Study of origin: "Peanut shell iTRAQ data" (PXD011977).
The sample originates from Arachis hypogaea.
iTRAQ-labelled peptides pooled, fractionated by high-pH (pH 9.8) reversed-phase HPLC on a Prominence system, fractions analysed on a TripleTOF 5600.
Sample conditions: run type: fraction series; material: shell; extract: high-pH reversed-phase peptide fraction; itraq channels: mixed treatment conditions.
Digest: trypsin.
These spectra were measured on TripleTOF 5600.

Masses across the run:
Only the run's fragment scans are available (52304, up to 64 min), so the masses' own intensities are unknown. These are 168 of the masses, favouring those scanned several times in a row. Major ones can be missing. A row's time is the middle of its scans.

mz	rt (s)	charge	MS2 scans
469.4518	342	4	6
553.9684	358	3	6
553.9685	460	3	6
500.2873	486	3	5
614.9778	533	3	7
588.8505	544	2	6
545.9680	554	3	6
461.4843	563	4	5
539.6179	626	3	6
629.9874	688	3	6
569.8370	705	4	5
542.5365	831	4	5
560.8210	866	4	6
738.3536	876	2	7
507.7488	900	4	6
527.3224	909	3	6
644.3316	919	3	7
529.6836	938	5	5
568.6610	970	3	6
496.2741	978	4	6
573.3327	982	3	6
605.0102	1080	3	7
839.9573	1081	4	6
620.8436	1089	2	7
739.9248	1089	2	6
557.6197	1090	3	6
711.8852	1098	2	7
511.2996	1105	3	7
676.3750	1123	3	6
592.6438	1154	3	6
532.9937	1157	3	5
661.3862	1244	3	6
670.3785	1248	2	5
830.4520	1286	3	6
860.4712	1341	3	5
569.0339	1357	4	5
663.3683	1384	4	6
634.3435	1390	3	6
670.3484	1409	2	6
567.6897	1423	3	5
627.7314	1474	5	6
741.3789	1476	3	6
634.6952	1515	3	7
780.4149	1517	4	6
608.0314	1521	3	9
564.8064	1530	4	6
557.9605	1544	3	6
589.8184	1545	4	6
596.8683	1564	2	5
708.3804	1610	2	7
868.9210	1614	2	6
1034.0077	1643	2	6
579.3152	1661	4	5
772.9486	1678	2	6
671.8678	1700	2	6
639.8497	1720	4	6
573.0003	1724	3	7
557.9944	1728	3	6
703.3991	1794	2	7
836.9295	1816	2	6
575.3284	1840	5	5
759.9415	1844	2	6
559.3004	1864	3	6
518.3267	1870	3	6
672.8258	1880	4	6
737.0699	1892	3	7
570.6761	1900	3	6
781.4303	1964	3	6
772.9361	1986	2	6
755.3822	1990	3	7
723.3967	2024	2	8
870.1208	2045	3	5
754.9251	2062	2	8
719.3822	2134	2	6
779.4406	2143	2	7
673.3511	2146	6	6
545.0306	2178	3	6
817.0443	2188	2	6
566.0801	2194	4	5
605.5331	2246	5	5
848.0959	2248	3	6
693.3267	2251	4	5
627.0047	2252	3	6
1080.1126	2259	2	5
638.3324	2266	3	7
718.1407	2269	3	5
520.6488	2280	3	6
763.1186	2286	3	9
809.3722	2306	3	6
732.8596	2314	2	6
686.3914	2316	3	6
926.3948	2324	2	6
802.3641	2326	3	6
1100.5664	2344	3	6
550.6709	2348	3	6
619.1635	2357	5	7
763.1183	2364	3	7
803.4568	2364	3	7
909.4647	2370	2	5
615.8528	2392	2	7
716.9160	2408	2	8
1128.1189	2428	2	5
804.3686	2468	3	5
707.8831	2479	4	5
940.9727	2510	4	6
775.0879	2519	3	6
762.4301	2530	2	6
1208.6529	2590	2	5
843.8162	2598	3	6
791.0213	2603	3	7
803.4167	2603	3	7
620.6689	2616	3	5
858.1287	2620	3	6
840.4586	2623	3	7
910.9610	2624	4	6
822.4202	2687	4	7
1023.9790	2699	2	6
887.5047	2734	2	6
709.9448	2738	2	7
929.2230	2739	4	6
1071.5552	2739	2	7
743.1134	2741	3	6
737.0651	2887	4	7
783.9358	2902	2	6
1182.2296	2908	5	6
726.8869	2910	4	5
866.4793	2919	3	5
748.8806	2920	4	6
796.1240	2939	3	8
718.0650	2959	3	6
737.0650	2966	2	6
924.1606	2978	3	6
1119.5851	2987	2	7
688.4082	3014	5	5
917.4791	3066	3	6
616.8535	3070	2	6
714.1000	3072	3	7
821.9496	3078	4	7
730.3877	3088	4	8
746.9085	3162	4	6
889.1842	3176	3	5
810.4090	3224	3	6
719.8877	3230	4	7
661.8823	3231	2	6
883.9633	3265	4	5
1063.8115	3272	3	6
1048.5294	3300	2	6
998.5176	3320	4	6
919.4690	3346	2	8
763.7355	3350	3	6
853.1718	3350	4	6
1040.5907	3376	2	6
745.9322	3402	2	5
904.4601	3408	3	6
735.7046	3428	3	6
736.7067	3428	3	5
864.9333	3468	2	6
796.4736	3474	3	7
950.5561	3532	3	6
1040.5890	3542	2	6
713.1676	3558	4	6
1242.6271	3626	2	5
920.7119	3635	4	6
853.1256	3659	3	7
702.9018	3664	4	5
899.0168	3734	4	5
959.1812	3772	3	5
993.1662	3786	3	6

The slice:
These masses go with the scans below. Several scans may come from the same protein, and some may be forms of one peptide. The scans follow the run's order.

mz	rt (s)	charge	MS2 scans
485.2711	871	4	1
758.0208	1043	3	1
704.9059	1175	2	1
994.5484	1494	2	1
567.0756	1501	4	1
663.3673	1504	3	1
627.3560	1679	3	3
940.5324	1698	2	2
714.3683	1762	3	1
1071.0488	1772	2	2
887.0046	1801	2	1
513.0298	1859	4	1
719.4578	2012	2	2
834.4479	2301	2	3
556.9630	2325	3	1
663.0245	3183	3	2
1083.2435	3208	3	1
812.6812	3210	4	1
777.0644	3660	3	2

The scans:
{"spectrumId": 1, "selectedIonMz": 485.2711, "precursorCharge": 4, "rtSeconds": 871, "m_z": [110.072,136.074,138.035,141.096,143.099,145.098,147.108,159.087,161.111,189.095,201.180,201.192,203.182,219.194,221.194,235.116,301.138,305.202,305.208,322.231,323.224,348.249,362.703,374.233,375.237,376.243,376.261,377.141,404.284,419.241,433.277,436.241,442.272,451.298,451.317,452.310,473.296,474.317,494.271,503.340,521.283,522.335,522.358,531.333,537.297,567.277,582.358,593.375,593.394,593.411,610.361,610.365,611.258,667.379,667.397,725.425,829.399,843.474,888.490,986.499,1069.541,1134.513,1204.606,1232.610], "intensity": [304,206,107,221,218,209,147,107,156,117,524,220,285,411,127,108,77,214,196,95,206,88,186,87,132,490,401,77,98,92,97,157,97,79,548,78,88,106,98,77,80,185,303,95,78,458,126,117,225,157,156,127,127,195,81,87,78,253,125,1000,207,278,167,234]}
Sequence: [iTRAQ8plex]-APHGGFDM[Oxidation]VIAAK[iTRAQ8plex]
Probability: 0.99
From: Riboflavin synthase (Ahy_A03g015634, A0A445E0T7)
Ions assigned: [(110.072, "imm. H"), (348.249, "a1"), (362.703, "b5++"), (376.243, "b1"), (436.241, "b6++"), (451.317, "y1"), (473.296, "b2"), (522.358, "y2"), (567.277, "b8++"), (582.358, "a3"), (593.394, "y3"), (610.361, "b3"), (611.258, "int(PHGGFD)"), (667.379, "b4"), (986.499, "b7"), (1069.541, "b8-CH4SO"), (1204.606, "a9"), (1232.610, "b9")]

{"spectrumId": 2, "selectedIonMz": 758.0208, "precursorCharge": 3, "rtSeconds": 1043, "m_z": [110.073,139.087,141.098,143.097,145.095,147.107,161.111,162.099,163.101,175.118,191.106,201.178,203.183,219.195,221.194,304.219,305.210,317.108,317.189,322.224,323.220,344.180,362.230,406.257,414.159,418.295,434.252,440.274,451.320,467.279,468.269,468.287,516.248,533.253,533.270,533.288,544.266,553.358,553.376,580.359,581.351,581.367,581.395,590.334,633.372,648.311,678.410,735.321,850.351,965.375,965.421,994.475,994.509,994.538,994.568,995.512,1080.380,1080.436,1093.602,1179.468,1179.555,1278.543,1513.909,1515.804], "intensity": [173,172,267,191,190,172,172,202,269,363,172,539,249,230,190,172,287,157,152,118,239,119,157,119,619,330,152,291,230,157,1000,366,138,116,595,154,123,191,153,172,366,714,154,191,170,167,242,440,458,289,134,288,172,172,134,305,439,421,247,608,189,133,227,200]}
Sequence: [iTRAQ8plex]-YLPSNDVVDDDSDSEAAR
Probability: 0.99
From: C3H1-type domain-containing protein (Ahy_B03g064736, A0A445A094)
Ions assigned: [(175.118, "y1"), (305.210, "tag ion"), (317.108, "int(SND)"), (317.189, "y3"), (414.159, "int(PSND)"), (440.274, "a1"), (468.269, "b1"), (516.248, "y5-NH3"), (533.270, "y5"), (553.358, "a2"), (581.367, "b2"), (678.410, "b3"), (735.321, "y7"), (850.351, "y8"), (965.375, "y9"), (994.509, "b6"), (1179.468, "y11"), (1278.543, "y12")]

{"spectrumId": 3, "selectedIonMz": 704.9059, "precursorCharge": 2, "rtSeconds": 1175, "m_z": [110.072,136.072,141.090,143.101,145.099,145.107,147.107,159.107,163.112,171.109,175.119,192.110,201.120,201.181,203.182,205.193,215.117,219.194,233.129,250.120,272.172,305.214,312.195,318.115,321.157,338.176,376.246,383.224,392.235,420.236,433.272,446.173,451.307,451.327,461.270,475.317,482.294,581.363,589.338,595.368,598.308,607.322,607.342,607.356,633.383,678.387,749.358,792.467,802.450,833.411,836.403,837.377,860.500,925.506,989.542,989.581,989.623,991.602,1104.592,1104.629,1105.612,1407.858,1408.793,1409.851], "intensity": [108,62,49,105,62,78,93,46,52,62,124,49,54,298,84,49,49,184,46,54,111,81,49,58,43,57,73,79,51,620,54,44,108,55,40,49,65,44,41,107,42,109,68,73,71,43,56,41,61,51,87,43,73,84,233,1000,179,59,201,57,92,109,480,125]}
Sequence: [iTRAQ8plex]-DPTLAVVAYR
Probability: 0.99
From: Clathrin heavy chain (Ahy_A07g031850, A0A445C5B9)
Ions assigned: [(136.072, "imm. Y"), (175.119, "y1"), (321.157, "y2-NH3"), (338.176, "y2"), (383.224, "int(PTLA)"), (392.235, "a1"), (420.236, "b1"), (482.294, "int(PTLAV)"), (581.363, "int(PTLAVV)"), (607.356, "y5"), (678.387, "y6"), (802.450, "b5"), (989.581, "y9"), (1408.793, "precursor")]

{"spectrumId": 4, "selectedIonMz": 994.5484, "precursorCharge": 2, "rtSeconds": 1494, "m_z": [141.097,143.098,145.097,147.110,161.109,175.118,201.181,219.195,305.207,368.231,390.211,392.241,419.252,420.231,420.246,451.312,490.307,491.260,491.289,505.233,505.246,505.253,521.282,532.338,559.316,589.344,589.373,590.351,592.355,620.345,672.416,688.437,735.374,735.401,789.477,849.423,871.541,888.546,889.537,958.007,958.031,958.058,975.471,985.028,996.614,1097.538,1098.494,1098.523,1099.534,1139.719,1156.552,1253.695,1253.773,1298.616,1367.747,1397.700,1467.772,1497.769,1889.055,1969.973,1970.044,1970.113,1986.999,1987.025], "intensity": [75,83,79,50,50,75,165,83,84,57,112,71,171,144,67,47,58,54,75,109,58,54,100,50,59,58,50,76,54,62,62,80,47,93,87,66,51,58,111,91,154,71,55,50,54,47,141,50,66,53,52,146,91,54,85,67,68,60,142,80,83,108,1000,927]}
Sequence: [iTRAQ8plex]-SEVDNGSPIIISSPLR
Probability: 0.90
From: Kunitz-type trypsin inhibitor (Ahy_B09g095435, A0A444XDS8)
Ions assigned: [(175.118, "y1"), (368.231, "y3-NH3"), (392.241, "b1"), (521.282, "b2"), (559.316, "y5"), (592.355, "a3"), (620.345, "b3"), (672.416, "y6"), (735.374, "b4"), (849.423, "b5"), (975.471, "b7-H2O"), (1253.695, "y12")]

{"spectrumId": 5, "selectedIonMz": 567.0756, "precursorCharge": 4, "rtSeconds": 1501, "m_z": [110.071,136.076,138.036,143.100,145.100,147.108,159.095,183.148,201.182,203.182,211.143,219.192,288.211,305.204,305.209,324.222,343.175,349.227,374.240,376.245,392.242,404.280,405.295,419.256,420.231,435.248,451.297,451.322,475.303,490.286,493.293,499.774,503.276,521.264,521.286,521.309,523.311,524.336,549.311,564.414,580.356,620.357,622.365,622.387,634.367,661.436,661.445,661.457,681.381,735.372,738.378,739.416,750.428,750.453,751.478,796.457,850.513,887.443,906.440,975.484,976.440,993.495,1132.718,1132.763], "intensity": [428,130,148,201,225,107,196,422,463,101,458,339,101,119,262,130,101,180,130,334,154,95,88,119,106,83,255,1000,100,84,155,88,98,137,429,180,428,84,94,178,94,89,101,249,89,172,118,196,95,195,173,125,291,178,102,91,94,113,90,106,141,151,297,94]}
Sequence: [iTRAQ8plex]-SEVDNGSPIIISSPLK[iTRAQ8plex] isolated at M+1
Probability: 0.90
Not ruled out: [iTRAQ8plex]-SEVDN[Deamidated]GSPIIISSPLK[iTRAQ8plex], 0.10
From: a variant or close relative of Kunitz-type trypsin inhibitor (Ahy_B09g095435, A0A444XDS8)
Ions assigned, taking the likeliest candidate: [(392.242, "b1"), (451.322, "y1"), (493.293, "a2"), (503.276, "b2-H2O"), (521.286, "b2"), (620.357, "b3"), (661.457, "y3"), (735.372, "b4"), (906.440, "b6"), (975.484, "b7-H2O"), (976.440, "b7-NH3"), (993.495, "b7")]

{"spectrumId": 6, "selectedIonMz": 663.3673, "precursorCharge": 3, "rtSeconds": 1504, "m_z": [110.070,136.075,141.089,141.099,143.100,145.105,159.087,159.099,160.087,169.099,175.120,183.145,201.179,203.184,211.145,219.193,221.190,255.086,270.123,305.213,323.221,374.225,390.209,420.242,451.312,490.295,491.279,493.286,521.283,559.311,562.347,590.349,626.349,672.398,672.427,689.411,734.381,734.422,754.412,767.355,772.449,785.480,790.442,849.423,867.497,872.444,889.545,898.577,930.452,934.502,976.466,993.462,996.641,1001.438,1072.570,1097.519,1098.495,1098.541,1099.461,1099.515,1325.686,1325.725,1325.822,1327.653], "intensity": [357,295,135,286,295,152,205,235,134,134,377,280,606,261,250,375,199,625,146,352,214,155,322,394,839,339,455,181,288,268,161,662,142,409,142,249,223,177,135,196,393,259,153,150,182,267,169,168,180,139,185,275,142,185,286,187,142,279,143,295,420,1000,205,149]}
Same neutral mass as scan 4, in a different charge state and at about the same time. Recurring here: that scan's b2, b5, y1 and y5.
Sequence: [iTRAQ8plex]-SEVDNGSPIIISSPLR
Probability: 0.99
From: Kunitz-type trypsin inhibitor (Ahy_B09g095435, A0A444XDS8)
Ions assigned: [(175.120, "y1"), (305.213, "tag ion"), (493.286, "a2"), (521.283, "b2"), (559.311, "y5"), (672.398, "y6"), (734.422, "y14++"), (785.480, "y7"), (849.423, "b5"), (898.577, "y8"), (976.466, "b7-NH3"), (993.462, "b7")]

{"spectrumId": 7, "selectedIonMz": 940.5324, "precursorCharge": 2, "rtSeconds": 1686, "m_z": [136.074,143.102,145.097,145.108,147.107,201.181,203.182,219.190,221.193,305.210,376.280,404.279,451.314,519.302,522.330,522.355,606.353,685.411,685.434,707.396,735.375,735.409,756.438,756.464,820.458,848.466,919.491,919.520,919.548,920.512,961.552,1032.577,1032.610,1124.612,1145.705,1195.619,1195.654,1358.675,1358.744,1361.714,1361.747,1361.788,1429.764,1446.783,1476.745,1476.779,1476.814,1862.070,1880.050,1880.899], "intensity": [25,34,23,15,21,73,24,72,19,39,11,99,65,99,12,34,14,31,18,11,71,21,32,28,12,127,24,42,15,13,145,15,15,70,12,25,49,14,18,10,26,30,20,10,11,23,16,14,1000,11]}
Sequence: [iTRAQ8plex]-VDSELIYAYAK[iTRAQ8plex]
Probability: 0.99
From: Clathrin heavy chain (Ahy_A07g031850, A0A445C5B9)
Ions assigned: [(136.074, "imm. Y"), (305.210, "tag ion"), (376.280, "a1"), (404.279, "b1"), (451.314, "y1"), (519.302, "b2"), (522.355, "y2"), (685.411, "y3"), (735.375, "b4"), (756.464, "y4"), (848.466, "b5"), (919.520, "y5"), (961.552, "b6"), (1032.610, "y6"), (1124.612, "b7"), (1145.705, "y7"), (1195.654, "b8"), (1361.747, "y9"), (1429.764, "b10"), (1476.779, "y10"), (1880.050, "precursor")]

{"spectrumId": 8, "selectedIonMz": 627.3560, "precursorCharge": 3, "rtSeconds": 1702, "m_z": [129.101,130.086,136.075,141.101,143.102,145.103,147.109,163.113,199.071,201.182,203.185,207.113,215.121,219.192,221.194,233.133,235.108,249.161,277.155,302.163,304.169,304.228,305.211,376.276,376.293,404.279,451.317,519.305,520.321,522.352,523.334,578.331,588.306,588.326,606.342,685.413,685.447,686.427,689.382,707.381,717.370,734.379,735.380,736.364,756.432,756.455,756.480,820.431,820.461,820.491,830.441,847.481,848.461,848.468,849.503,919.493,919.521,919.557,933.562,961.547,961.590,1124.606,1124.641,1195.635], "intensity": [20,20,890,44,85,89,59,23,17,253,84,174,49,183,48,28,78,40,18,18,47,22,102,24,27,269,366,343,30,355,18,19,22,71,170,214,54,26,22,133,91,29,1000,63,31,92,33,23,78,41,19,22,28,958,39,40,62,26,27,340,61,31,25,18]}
Same neutral mass as scan 7, in a different charge state and at about the same time. Recurring here: scan 7's b6, b7, b8, y1, y2, y3, y4 and y5.
Sequence: [iTRAQ8plex]-VDSELIYAYAK[iTRAQ8plex]
Probability: 0.99
From: Clathrin heavy chain (Ahy_A07g031850, A0A445C5B9)
Ions assigned: [(136.075, "imm. Y"), (207.113, "int(YA-CO)"), (235.108, "int(YA)"), (249.161, "int(IY-CO)"), (277.155, "int(IY)"), (305.211, "tag ion"), (404.279, "b1"), (451.317, "y1"), (519.305, "b2"), (522.352, "y2"), (588.326, "b3-H2O"), (606.342, "b3"), (685.413, "y3"), (707.381, "a4"), (717.370, "b4-H2O"), (735.380, "b4"), (756.455, "y4"), (830.441, "b5-H2O"), (848.468, "b5"), (919.521, "y5"), (961.547, "b6"), (1124.606, "b7"), (1195.635, "b8")]

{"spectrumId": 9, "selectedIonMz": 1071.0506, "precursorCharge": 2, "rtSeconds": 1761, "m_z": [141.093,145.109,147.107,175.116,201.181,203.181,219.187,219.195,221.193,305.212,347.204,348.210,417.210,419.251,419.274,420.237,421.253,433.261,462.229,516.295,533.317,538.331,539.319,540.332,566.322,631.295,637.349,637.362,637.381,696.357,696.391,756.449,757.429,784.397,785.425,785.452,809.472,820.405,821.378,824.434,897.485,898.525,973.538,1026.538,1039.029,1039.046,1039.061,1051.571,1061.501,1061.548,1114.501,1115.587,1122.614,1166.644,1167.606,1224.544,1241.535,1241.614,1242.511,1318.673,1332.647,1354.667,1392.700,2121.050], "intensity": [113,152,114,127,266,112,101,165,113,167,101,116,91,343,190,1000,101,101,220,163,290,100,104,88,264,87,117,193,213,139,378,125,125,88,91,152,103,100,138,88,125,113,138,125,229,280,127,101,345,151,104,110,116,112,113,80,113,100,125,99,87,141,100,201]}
Sequence: [iTRAQ8plex]-DLYINQAIQM[Oxidation]DVAGNR
Probability: 0.99
From: 40S ribosomal protein S7 (Ahy_A04g017107, A0A445DA11)
Ions assigned: [(175.116, "y1"), (305.212, "tag ion"), (420.237, "b1"), (516.295, "y5"), (533.317, "b2"), (696.391, "b3"), (809.472, "b4"), (1026.538, "y10-CH4SO"), (1039.061, "precursor-CH4SO++"), (1051.571, "b6"), (1122.614, "b7"), (1332.647, "y12")]

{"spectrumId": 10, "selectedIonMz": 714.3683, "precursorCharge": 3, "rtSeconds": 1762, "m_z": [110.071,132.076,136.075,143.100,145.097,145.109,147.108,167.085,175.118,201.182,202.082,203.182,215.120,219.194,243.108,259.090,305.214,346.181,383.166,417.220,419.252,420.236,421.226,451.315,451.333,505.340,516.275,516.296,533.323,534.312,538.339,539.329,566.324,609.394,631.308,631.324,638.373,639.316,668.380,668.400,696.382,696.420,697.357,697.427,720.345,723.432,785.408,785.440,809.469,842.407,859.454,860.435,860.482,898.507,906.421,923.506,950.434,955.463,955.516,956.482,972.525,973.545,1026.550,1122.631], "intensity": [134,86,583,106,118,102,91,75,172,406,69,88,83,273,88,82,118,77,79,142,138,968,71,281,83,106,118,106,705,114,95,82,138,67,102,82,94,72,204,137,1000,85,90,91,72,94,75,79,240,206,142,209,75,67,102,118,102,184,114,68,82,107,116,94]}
Same neutral mass as scan 9, at another charge and at about the same time. The peaks in common include scan 9's b1, b2, b3, b4, y1 and y5.
Sequence: [iTRAQ8plex]-DLYINQAIQM[Oxidation]DVAGNR
Probability: 0.99
From: 40S ribosomal protein S7 (Ahy_A04g017107, A0A445DA11)
Ions assigned: [(136.075, "imm. Y"), (175.118, "y1"), (243.108, "int(NQ)"), (346.181, "y3"), (417.220, "y4"), (420.236, "b1"), (516.296, "y5"), (533.323, "b2"), (631.308, "y6"), (668.400, "a3"), (696.382, "b3"), (809.469, "b4"), (842.407, "y8-CH4SO"), (906.421, "y8"), (923.506, "b5")]

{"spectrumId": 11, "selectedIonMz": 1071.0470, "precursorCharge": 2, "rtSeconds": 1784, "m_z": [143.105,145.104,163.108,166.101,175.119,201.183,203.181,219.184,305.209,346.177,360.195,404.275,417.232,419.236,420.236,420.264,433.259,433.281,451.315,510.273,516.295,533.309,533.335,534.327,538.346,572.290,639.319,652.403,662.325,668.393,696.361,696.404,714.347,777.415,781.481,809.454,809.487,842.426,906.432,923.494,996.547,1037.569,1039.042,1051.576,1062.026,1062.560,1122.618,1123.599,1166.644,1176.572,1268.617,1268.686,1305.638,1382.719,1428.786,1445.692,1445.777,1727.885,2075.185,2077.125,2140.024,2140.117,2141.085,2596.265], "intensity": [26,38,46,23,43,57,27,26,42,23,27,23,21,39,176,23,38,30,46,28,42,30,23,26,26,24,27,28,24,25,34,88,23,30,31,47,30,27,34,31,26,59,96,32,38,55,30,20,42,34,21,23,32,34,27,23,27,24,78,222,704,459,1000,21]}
The same neutral mass as scan 10, at another charge and at about the same time. The peaks in common include scan 10's b1, b4, y1, y3 and y5.
Sequence: [iTRAQ8plex]-DLYINQAIQM[Oxidation]DVAGNR
Probability: 0.90
From: 40S ribosomal protein S7 (Ahy_A04g017107, A0A445DA11)
Ions assigned: [(175.119, "y1"), (346.177, "y3"), (420.236, "b1"), (516.295, "y5"), (668.393, "a3"), (714.347, "y13-H2O++"), (781.481, "a4"), (809.487, "b4"), (1051.576, "b6"), (1062.026, "precursor-H2O++"), (1122.618, "b7"), (1445.692, "y13")]

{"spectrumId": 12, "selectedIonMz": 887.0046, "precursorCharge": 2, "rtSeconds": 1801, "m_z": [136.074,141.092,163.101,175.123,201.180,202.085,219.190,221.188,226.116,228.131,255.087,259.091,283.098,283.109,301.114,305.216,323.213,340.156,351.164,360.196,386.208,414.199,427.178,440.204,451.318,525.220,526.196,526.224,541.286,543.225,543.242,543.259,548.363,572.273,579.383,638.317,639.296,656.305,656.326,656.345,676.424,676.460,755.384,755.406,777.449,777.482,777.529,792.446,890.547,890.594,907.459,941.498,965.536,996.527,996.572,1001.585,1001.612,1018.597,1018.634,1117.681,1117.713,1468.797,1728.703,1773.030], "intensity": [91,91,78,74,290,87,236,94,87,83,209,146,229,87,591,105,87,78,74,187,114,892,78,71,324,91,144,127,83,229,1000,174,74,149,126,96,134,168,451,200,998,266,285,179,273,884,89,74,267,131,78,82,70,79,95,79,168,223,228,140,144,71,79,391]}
Sequence: [Acetyl]-GSNLELVQITPQK[iTRAQ8plex]
Probability: 0.99
From: BED-type domain-containing protein (Ahy_B03g063050, A0A444ZWH1)
Ions assigned: [(283.109, "b3-H2O"), (301.114, "b3"), (414.199, "b4"), (451.318, "y1"), (525.220, "b5-H2O"), (526.224, "b5-NH3"), (543.242, "b5"), (579.383, "y2"), (638.317, "b6-H2O"), (639.296, "b6-NH3"), (656.326, "b6"), (676.424, "y3"), (755.384, "b7"), (777.482, "y4"), (890.547, "y5"), (996.527, "b9"), (1001.585, "y6-NH3"), (1018.634, "y6"), (1117.681, "y7")]

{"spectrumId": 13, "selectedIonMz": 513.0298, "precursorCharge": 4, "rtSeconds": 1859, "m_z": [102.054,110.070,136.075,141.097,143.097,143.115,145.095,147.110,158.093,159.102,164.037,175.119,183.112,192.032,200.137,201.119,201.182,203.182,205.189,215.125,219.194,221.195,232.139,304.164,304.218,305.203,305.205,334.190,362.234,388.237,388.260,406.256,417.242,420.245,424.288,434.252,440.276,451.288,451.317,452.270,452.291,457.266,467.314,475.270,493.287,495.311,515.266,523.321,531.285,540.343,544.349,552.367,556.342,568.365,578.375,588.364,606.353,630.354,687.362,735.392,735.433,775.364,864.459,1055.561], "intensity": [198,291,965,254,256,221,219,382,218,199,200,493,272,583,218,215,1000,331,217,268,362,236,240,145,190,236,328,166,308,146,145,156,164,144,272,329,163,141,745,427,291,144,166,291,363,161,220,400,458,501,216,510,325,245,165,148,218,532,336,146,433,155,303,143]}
Sequence: [iTRAQ8plex]-TSLEELQGGSLVNLER
Probability: 0.99
From: Riboflavin synthase (Ahy_A03g015634, A0A445E0T7)
Ions assigned: [(102.054, "imm. E"), (158.093, "y1-NH3"), (175.119, "y1"), (304.164, "y2"), (406.256, "b1"), (417.242, "y3"), (493.287, "b2"), (531.285, "y4"), (578.375, "a3"), (588.364, "b3-H2O"), (630.354, "y5"), (735.433, "b4"), (864.459, "b5"), (1055.561, "y10-NH3")]

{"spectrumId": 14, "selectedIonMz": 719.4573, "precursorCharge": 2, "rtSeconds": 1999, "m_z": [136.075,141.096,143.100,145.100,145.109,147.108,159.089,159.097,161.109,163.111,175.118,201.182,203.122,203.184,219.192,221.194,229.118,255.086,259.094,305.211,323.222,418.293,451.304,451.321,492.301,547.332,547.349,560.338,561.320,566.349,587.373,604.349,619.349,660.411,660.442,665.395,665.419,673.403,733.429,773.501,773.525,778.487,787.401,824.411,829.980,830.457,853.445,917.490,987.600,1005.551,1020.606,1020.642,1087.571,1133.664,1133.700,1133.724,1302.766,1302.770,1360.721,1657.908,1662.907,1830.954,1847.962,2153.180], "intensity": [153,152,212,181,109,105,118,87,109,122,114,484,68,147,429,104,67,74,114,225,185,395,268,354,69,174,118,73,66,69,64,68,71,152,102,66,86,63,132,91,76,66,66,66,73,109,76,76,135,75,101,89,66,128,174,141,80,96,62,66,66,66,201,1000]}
Sequence: [iTRAQ8plex]-IELLVDK[iTRAQ8plex]
Probability: 0.80
Not ruled out: [iTRAQ8plex]-LELLVDK[iTRAQ8plex], 0.10; [iTRAQ8plex]-IEIIVDK[iTRAQ8plex], 0.10
From: Vesicle-associated membrane protein (DS421_19g671150, A0A6B9VEZ9)
Ions assigned, taking the likeliest candidate: [(305.211, "tag ion"), (418.293, "b1"), (451.321, "y1"), (547.332, "b2"), (566.349, "y2"), (660.411, "b3"), (665.419, "y3"), (773.501, "b4"), (778.487, "y4"), (987.600, "b6"), (1020.642, "y6")]

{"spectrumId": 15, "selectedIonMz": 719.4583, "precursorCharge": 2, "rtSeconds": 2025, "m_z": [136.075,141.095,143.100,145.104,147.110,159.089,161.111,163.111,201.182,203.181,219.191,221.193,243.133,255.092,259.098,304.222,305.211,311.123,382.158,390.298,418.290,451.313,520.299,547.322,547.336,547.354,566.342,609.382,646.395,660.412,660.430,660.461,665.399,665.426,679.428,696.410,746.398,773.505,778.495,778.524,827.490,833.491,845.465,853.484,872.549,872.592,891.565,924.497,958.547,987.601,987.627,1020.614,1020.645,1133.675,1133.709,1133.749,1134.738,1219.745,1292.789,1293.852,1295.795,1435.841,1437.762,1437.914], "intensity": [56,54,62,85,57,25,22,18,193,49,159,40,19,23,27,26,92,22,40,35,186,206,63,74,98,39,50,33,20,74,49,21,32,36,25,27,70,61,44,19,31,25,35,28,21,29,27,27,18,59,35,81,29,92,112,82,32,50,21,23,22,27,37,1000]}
Sequence: [iTRAQ8plex]-LELLVDK[iTRAQ8plex]
Probability: 0.30
Not ruled out: [iTRAQ8plex]-IEIIVDK[iTRAQ8plex], 0.30; [iTRAQ8plex]-IELLVDK[iTRAQ8plex], 0.30
From: Vesicle-associated membrane protein (DS421_19g671150, A0A6B9VEZ9)
Ions assigned, taking the likeliest candidate: [(305.211, "tag ion"), (390.298, "a1"), (418.290, "b1"), (451.313, "y1"), (547.336, "b2"), (566.342, "y2"), (660.430, "b3"), (665.426, "y3"), (773.505, "b4"), (778.495, "y4"), (872.592, "b5"), (891.565, "y5"), (987.601, "b6"), (1020.614, "y6"), (1437.914, "precursor")]

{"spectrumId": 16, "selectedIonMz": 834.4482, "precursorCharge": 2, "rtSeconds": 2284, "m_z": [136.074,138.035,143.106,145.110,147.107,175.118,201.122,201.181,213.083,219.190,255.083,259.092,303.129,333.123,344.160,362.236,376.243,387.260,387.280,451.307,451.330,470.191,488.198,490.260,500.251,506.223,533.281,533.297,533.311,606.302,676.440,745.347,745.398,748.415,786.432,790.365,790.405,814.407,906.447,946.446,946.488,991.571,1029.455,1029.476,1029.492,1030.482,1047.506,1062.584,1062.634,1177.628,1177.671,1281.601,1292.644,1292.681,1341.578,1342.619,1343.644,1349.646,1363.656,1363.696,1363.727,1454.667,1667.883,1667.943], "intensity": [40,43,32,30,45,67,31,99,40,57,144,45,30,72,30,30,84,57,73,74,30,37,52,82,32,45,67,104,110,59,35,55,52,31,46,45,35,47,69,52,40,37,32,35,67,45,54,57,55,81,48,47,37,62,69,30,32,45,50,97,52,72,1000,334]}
Sequence: [iTRAQ8plex]-ADDATQFLDVIR
Probability: 0.90
From: Clathrin heavy chain (Ahy_A07g031850, A0A445C5B9)
Ions assigned: [(175.118, "y1"), (376.243, "b1"), (606.302, "b3"), (906.447, "b6"), (991.571, "y8"), (1062.584, "y9"), (1177.628, "y10"), (1281.601, "b9"), (1292.644, "y11"), (1363.656, "b10-NH3"), (1667.883, "precursor")]

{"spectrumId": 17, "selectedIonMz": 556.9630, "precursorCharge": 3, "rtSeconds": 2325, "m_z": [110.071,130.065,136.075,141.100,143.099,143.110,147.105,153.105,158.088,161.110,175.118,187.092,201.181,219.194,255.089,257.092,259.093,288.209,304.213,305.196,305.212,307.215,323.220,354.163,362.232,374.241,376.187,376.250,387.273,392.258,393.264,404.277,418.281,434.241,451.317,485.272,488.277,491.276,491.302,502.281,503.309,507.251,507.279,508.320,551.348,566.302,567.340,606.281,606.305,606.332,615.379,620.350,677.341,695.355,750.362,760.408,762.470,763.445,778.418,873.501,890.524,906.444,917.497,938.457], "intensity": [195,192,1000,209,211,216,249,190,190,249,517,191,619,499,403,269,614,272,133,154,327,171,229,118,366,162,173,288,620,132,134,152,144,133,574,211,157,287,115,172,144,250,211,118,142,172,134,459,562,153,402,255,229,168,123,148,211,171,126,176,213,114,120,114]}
Sequence: [iTRAQ8plex]-ADDATQFLDVIR isolated at M+1
Probability: 0.98
From: Clathrin heavy chain (Ahy_A07g031850, A0A445C5B9)
Ions assigned: [(175.118, "y1"), (305.212, "tag ion"), (376.187, "int(FLD)"), (376.250, "b1"), (387.273, "y3"), (485.272, "y4-NH3"), (491.276, "b2"), (606.305, "b3"), (615.379, "y5"), (677.341, "b4"), (890.524, "y7"), (906.444, "b6")]

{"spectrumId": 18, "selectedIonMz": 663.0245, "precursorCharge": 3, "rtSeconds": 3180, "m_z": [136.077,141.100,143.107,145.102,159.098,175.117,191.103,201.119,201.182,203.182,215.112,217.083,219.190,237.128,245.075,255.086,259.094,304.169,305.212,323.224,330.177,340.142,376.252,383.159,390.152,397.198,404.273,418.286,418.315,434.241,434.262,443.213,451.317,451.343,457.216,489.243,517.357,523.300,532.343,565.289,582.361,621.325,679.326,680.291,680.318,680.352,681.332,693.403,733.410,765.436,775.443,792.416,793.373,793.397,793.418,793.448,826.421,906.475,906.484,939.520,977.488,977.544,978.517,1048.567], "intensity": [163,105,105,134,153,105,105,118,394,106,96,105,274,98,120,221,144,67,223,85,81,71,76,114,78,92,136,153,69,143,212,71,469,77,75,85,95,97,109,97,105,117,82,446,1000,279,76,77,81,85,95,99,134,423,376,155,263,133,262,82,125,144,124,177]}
Sequence: [iTRAQ8plex]-EMDILAALDEMK[iTRAQ8plex]
Probability: 0.99
From: Splicing factor YJU2 (Ahy_A07g036990, A0A445CHJ0)
Ions assigned: [(305.212, "tag ion"), (434.262, "b1"), (451.317, "y1"), (565.289, "b2"), (582.361, "y2"), (680.318, "b3"), (693.403, "y3-H2O"), (793.397, "b4"), (826.421, "y4"), (906.484, "b5"), (939.520, "y5"), (977.544, "b6"), (1048.567, "b7")]

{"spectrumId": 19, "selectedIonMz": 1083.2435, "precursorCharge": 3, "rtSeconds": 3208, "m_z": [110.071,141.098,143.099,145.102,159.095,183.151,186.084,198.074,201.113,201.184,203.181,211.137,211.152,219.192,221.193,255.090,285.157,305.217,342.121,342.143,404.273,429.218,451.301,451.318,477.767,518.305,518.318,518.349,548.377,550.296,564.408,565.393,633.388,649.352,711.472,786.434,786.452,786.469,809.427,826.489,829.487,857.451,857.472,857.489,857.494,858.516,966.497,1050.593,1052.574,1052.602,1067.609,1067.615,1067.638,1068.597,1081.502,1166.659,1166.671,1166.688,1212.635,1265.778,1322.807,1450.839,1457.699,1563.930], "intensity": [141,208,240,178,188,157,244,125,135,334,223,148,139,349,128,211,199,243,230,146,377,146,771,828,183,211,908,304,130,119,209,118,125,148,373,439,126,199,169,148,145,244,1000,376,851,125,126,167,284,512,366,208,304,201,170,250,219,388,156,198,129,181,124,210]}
Sequence: [iTRAQ8plex]-VNPGNAPLVVGQLLDDEC[Carbamidomethyl]PEDFIK[iTRAQ8plex]
Probability: 0.99
From: Clathrin heavy chain (Ahy_A07g031850, A0A445C5B9)
Ions assigned: [(285.157, "int(VGQ)"), (404.273, "b1"), (451.318, "y1"), (518.318, "b2"), (550.296, "int(PGNAPL)"), (564.408, "y2"), (711.472, "y3"), (786.434, "b5"), (826.489, "y4"), (829.487, "a6"), (857.472, "b6"), (1050.593, "b8-NH3"), (1052.602, "y6"), (1067.615, "b8"), (1166.688, "b9"), (1212.635, "y7"), (1450.839, "b12"), (1563.930, "b13")]

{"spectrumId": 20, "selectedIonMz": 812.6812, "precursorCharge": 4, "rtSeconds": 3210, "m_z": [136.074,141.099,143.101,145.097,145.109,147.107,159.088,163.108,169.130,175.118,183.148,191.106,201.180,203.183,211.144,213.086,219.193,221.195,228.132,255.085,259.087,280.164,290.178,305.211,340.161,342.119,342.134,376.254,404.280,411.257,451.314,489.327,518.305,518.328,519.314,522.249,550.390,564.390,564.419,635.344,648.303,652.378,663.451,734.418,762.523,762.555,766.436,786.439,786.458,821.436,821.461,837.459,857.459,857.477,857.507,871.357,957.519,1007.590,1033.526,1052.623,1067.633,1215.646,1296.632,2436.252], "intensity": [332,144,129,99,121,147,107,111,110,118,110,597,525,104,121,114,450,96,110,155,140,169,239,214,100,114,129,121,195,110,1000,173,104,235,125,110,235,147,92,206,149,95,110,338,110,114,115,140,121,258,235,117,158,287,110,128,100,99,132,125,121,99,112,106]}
Same neutral mass as scan 19, at another charge and at about the same time. Shared peaks include that scan's b1, b2, b5, b6, b8 and y1.
Sequence: [iTRAQ8plex]-VNPGNAPLVVGQLLDDEC[Carbamidomethyl]PEDFIK[iTRAQ8plex]
Probability: 0.90
From: Clathrin heavy chain (Ahy_A07g031850, A0A445C5B9)
Ions assigned: [(305.211, "tag ion"), (404.280, "b1"), (451.314, "y1"), (518.328, "b2"), (786.439, "b5"), (857.477, "b6"), (1067.633, "b8")]

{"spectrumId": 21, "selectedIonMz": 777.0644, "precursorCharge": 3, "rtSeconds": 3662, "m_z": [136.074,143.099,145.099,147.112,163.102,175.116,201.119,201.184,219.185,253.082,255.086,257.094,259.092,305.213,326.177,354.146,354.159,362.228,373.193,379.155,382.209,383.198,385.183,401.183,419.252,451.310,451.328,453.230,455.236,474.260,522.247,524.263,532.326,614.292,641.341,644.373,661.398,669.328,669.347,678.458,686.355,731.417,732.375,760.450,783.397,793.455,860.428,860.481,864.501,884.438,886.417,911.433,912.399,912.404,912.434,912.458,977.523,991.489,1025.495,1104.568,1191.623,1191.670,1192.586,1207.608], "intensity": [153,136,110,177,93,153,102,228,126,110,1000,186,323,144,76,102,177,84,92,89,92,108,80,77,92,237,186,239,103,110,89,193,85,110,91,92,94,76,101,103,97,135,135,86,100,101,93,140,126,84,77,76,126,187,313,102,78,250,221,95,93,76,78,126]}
Sequence: [iTRAQ8plex]-GC[Carbamidomethyl]FNELISLMESGLGLER
Probability: 0.99
From: Clathrin heavy chain (Ahy_A07g031850, A0A445C5B9)
Ions assigned: [(175.116, "y1"), (305.213, "tag ion"), (362.228, "b1"), (474.260, "y4"), (641.341, "a3"), (644.373, "y6"), (669.328, "b3"), (731.417, "y7"), (860.428, "y8"), (912.404, "b5"), (991.489, "y9"), (1025.495, "b6"), (1104.568, "y10"), (1191.623, "y11"), (1207.608, "b8-H2O")]

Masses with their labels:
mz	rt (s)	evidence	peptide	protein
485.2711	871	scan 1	[iTRAQ8plex]-APHGGFDM[Oxidation]VIAAK[iTRAQ8plex]	Riboflavin synthase (A0A445E0T7)
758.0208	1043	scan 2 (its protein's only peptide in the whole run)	[iTRAQ8plex]-YLPSNDVVDDDSDSEAAR	C3H1-type domain-containing protein (A0A445A094) (rests on one peptide)
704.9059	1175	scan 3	[iTRAQ8plex]-DPTLAVVAYR	Clathrin heavy chain (A0A445C5B9)
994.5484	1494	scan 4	[iTRAQ8plex]-SEVDNGSPIIISSPLR	Kunitz-type trypsin inhibitor (A0A444XDS8)
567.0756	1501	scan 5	[iTRAQ8plex]-SEVDNGSPIIISSPLK[iTRAQ8plex] isolated at M+1	a variant or close relative of Kunitz-type trypsin inhibitor (A0A444XDS8)
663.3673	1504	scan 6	[iTRAQ8plex]-SEVDNGSPIIISSPLR	Kunitz-type trypsin inhibitor (A0A444XDS8)
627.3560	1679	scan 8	[iTRAQ8plex]-VDSELIYAYAK[iTRAQ8plex]	Clathrin heavy chain (A0A445C5B9)
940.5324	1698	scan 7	[iTRAQ8plex]-VDSELIYAYAK[iTRAQ8plex]	Clathrin heavy chain (A0A445C5B9)
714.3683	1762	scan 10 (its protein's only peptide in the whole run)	[iTRAQ8plex]-DLYINQAIQM[Oxidation]DVAGNR	40S ribosomal protein S7 (A0A445DA11) (rests on one peptide)
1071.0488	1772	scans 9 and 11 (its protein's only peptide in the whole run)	[iTRAQ8plex]-DLYINQAIQM[Oxidation]DVAGNR	40S ribosomal protein S7 (A0A445DA11) (rests on one peptide)
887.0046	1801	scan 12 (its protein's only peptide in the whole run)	[Acetyl]-GSNLELVQITPQK[iTRAQ8plex]	BED-type domain-containing protein (A0A444ZWH1) (rests on one peptide)
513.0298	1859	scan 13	[iTRAQ8plex]-TSLEELQGGSLVNLER	Riboflavin synthase (A0A445E0T7)
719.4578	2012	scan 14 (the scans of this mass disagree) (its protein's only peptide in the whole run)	[iTRAQ8plex]-IELLVDK[iTRAQ8plex] (I or L uncertain)	Vesicle-associated membrane protein (A0A6B9VEZ9) (rests on one peptide)
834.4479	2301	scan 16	[iTRAQ8plex]-ADDATQFLDVIR	Clathrin heavy chain (A0A445C5B9)
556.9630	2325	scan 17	[iTRAQ8plex]-ADDATQFLDVIR isolated at M+1	Clathrin heavy chain (A0A445C5B9)
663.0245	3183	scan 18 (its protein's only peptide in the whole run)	[iTRAQ8plex]-EMDILAALDEMK[iTRAQ8plex]	Splicing factor YJU2 (A0A445CHJ0) (rests on one peptide)
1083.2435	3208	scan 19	[iTRAQ8plex]-VNPGNAPLVVGQLLDDEC[Carbamidomethyl]PEDFIK[iTRAQ8plex]	Clathrin heavy chain (A0A445C5B9)
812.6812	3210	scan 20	[iTRAQ8plex]-VNPGNAPLVVGQLLDDEC[Carbamidomethyl]PEDFIK[iTRAQ8plex]	Clathrin heavy chain (A0A445C5B9)
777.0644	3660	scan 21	[iTRAQ8plex]-GC[Carbamidomethyl]FNELISLMESGLGLER	Clathrin heavy chain (A0A445C5B9)

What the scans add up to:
- Scans 1 and 13: 2 peptides of Riboflavin synthase (Ahy_A03g015634, A0A445E0T7). These scans cover residues 102-114 and 155-170 of its 289 residues.
- Scans 3, 7, 8, 16, 17, 19, 20 and 21: 5 peptides of Clathrin heavy chain (Ahy_A07g031850, A0A445C5B9). These scans cover residues 821-844, 927-936, 1145-1156, 1183-1193 and 1308-1325 of its 1708 residues.
- Scans 4, 5 and 6: 2 peptides of Kunitz-type trypsin inhibitor (Ahy_B09g095435, A0A444XDS8) or of its close relatives.
- Scans 14 and 15: 2 peptides of Vesicle-associated membrane protein (DS421_19g671150, A0A6B9VEZ9). These scans cover residues 178-184 of its 238 residues.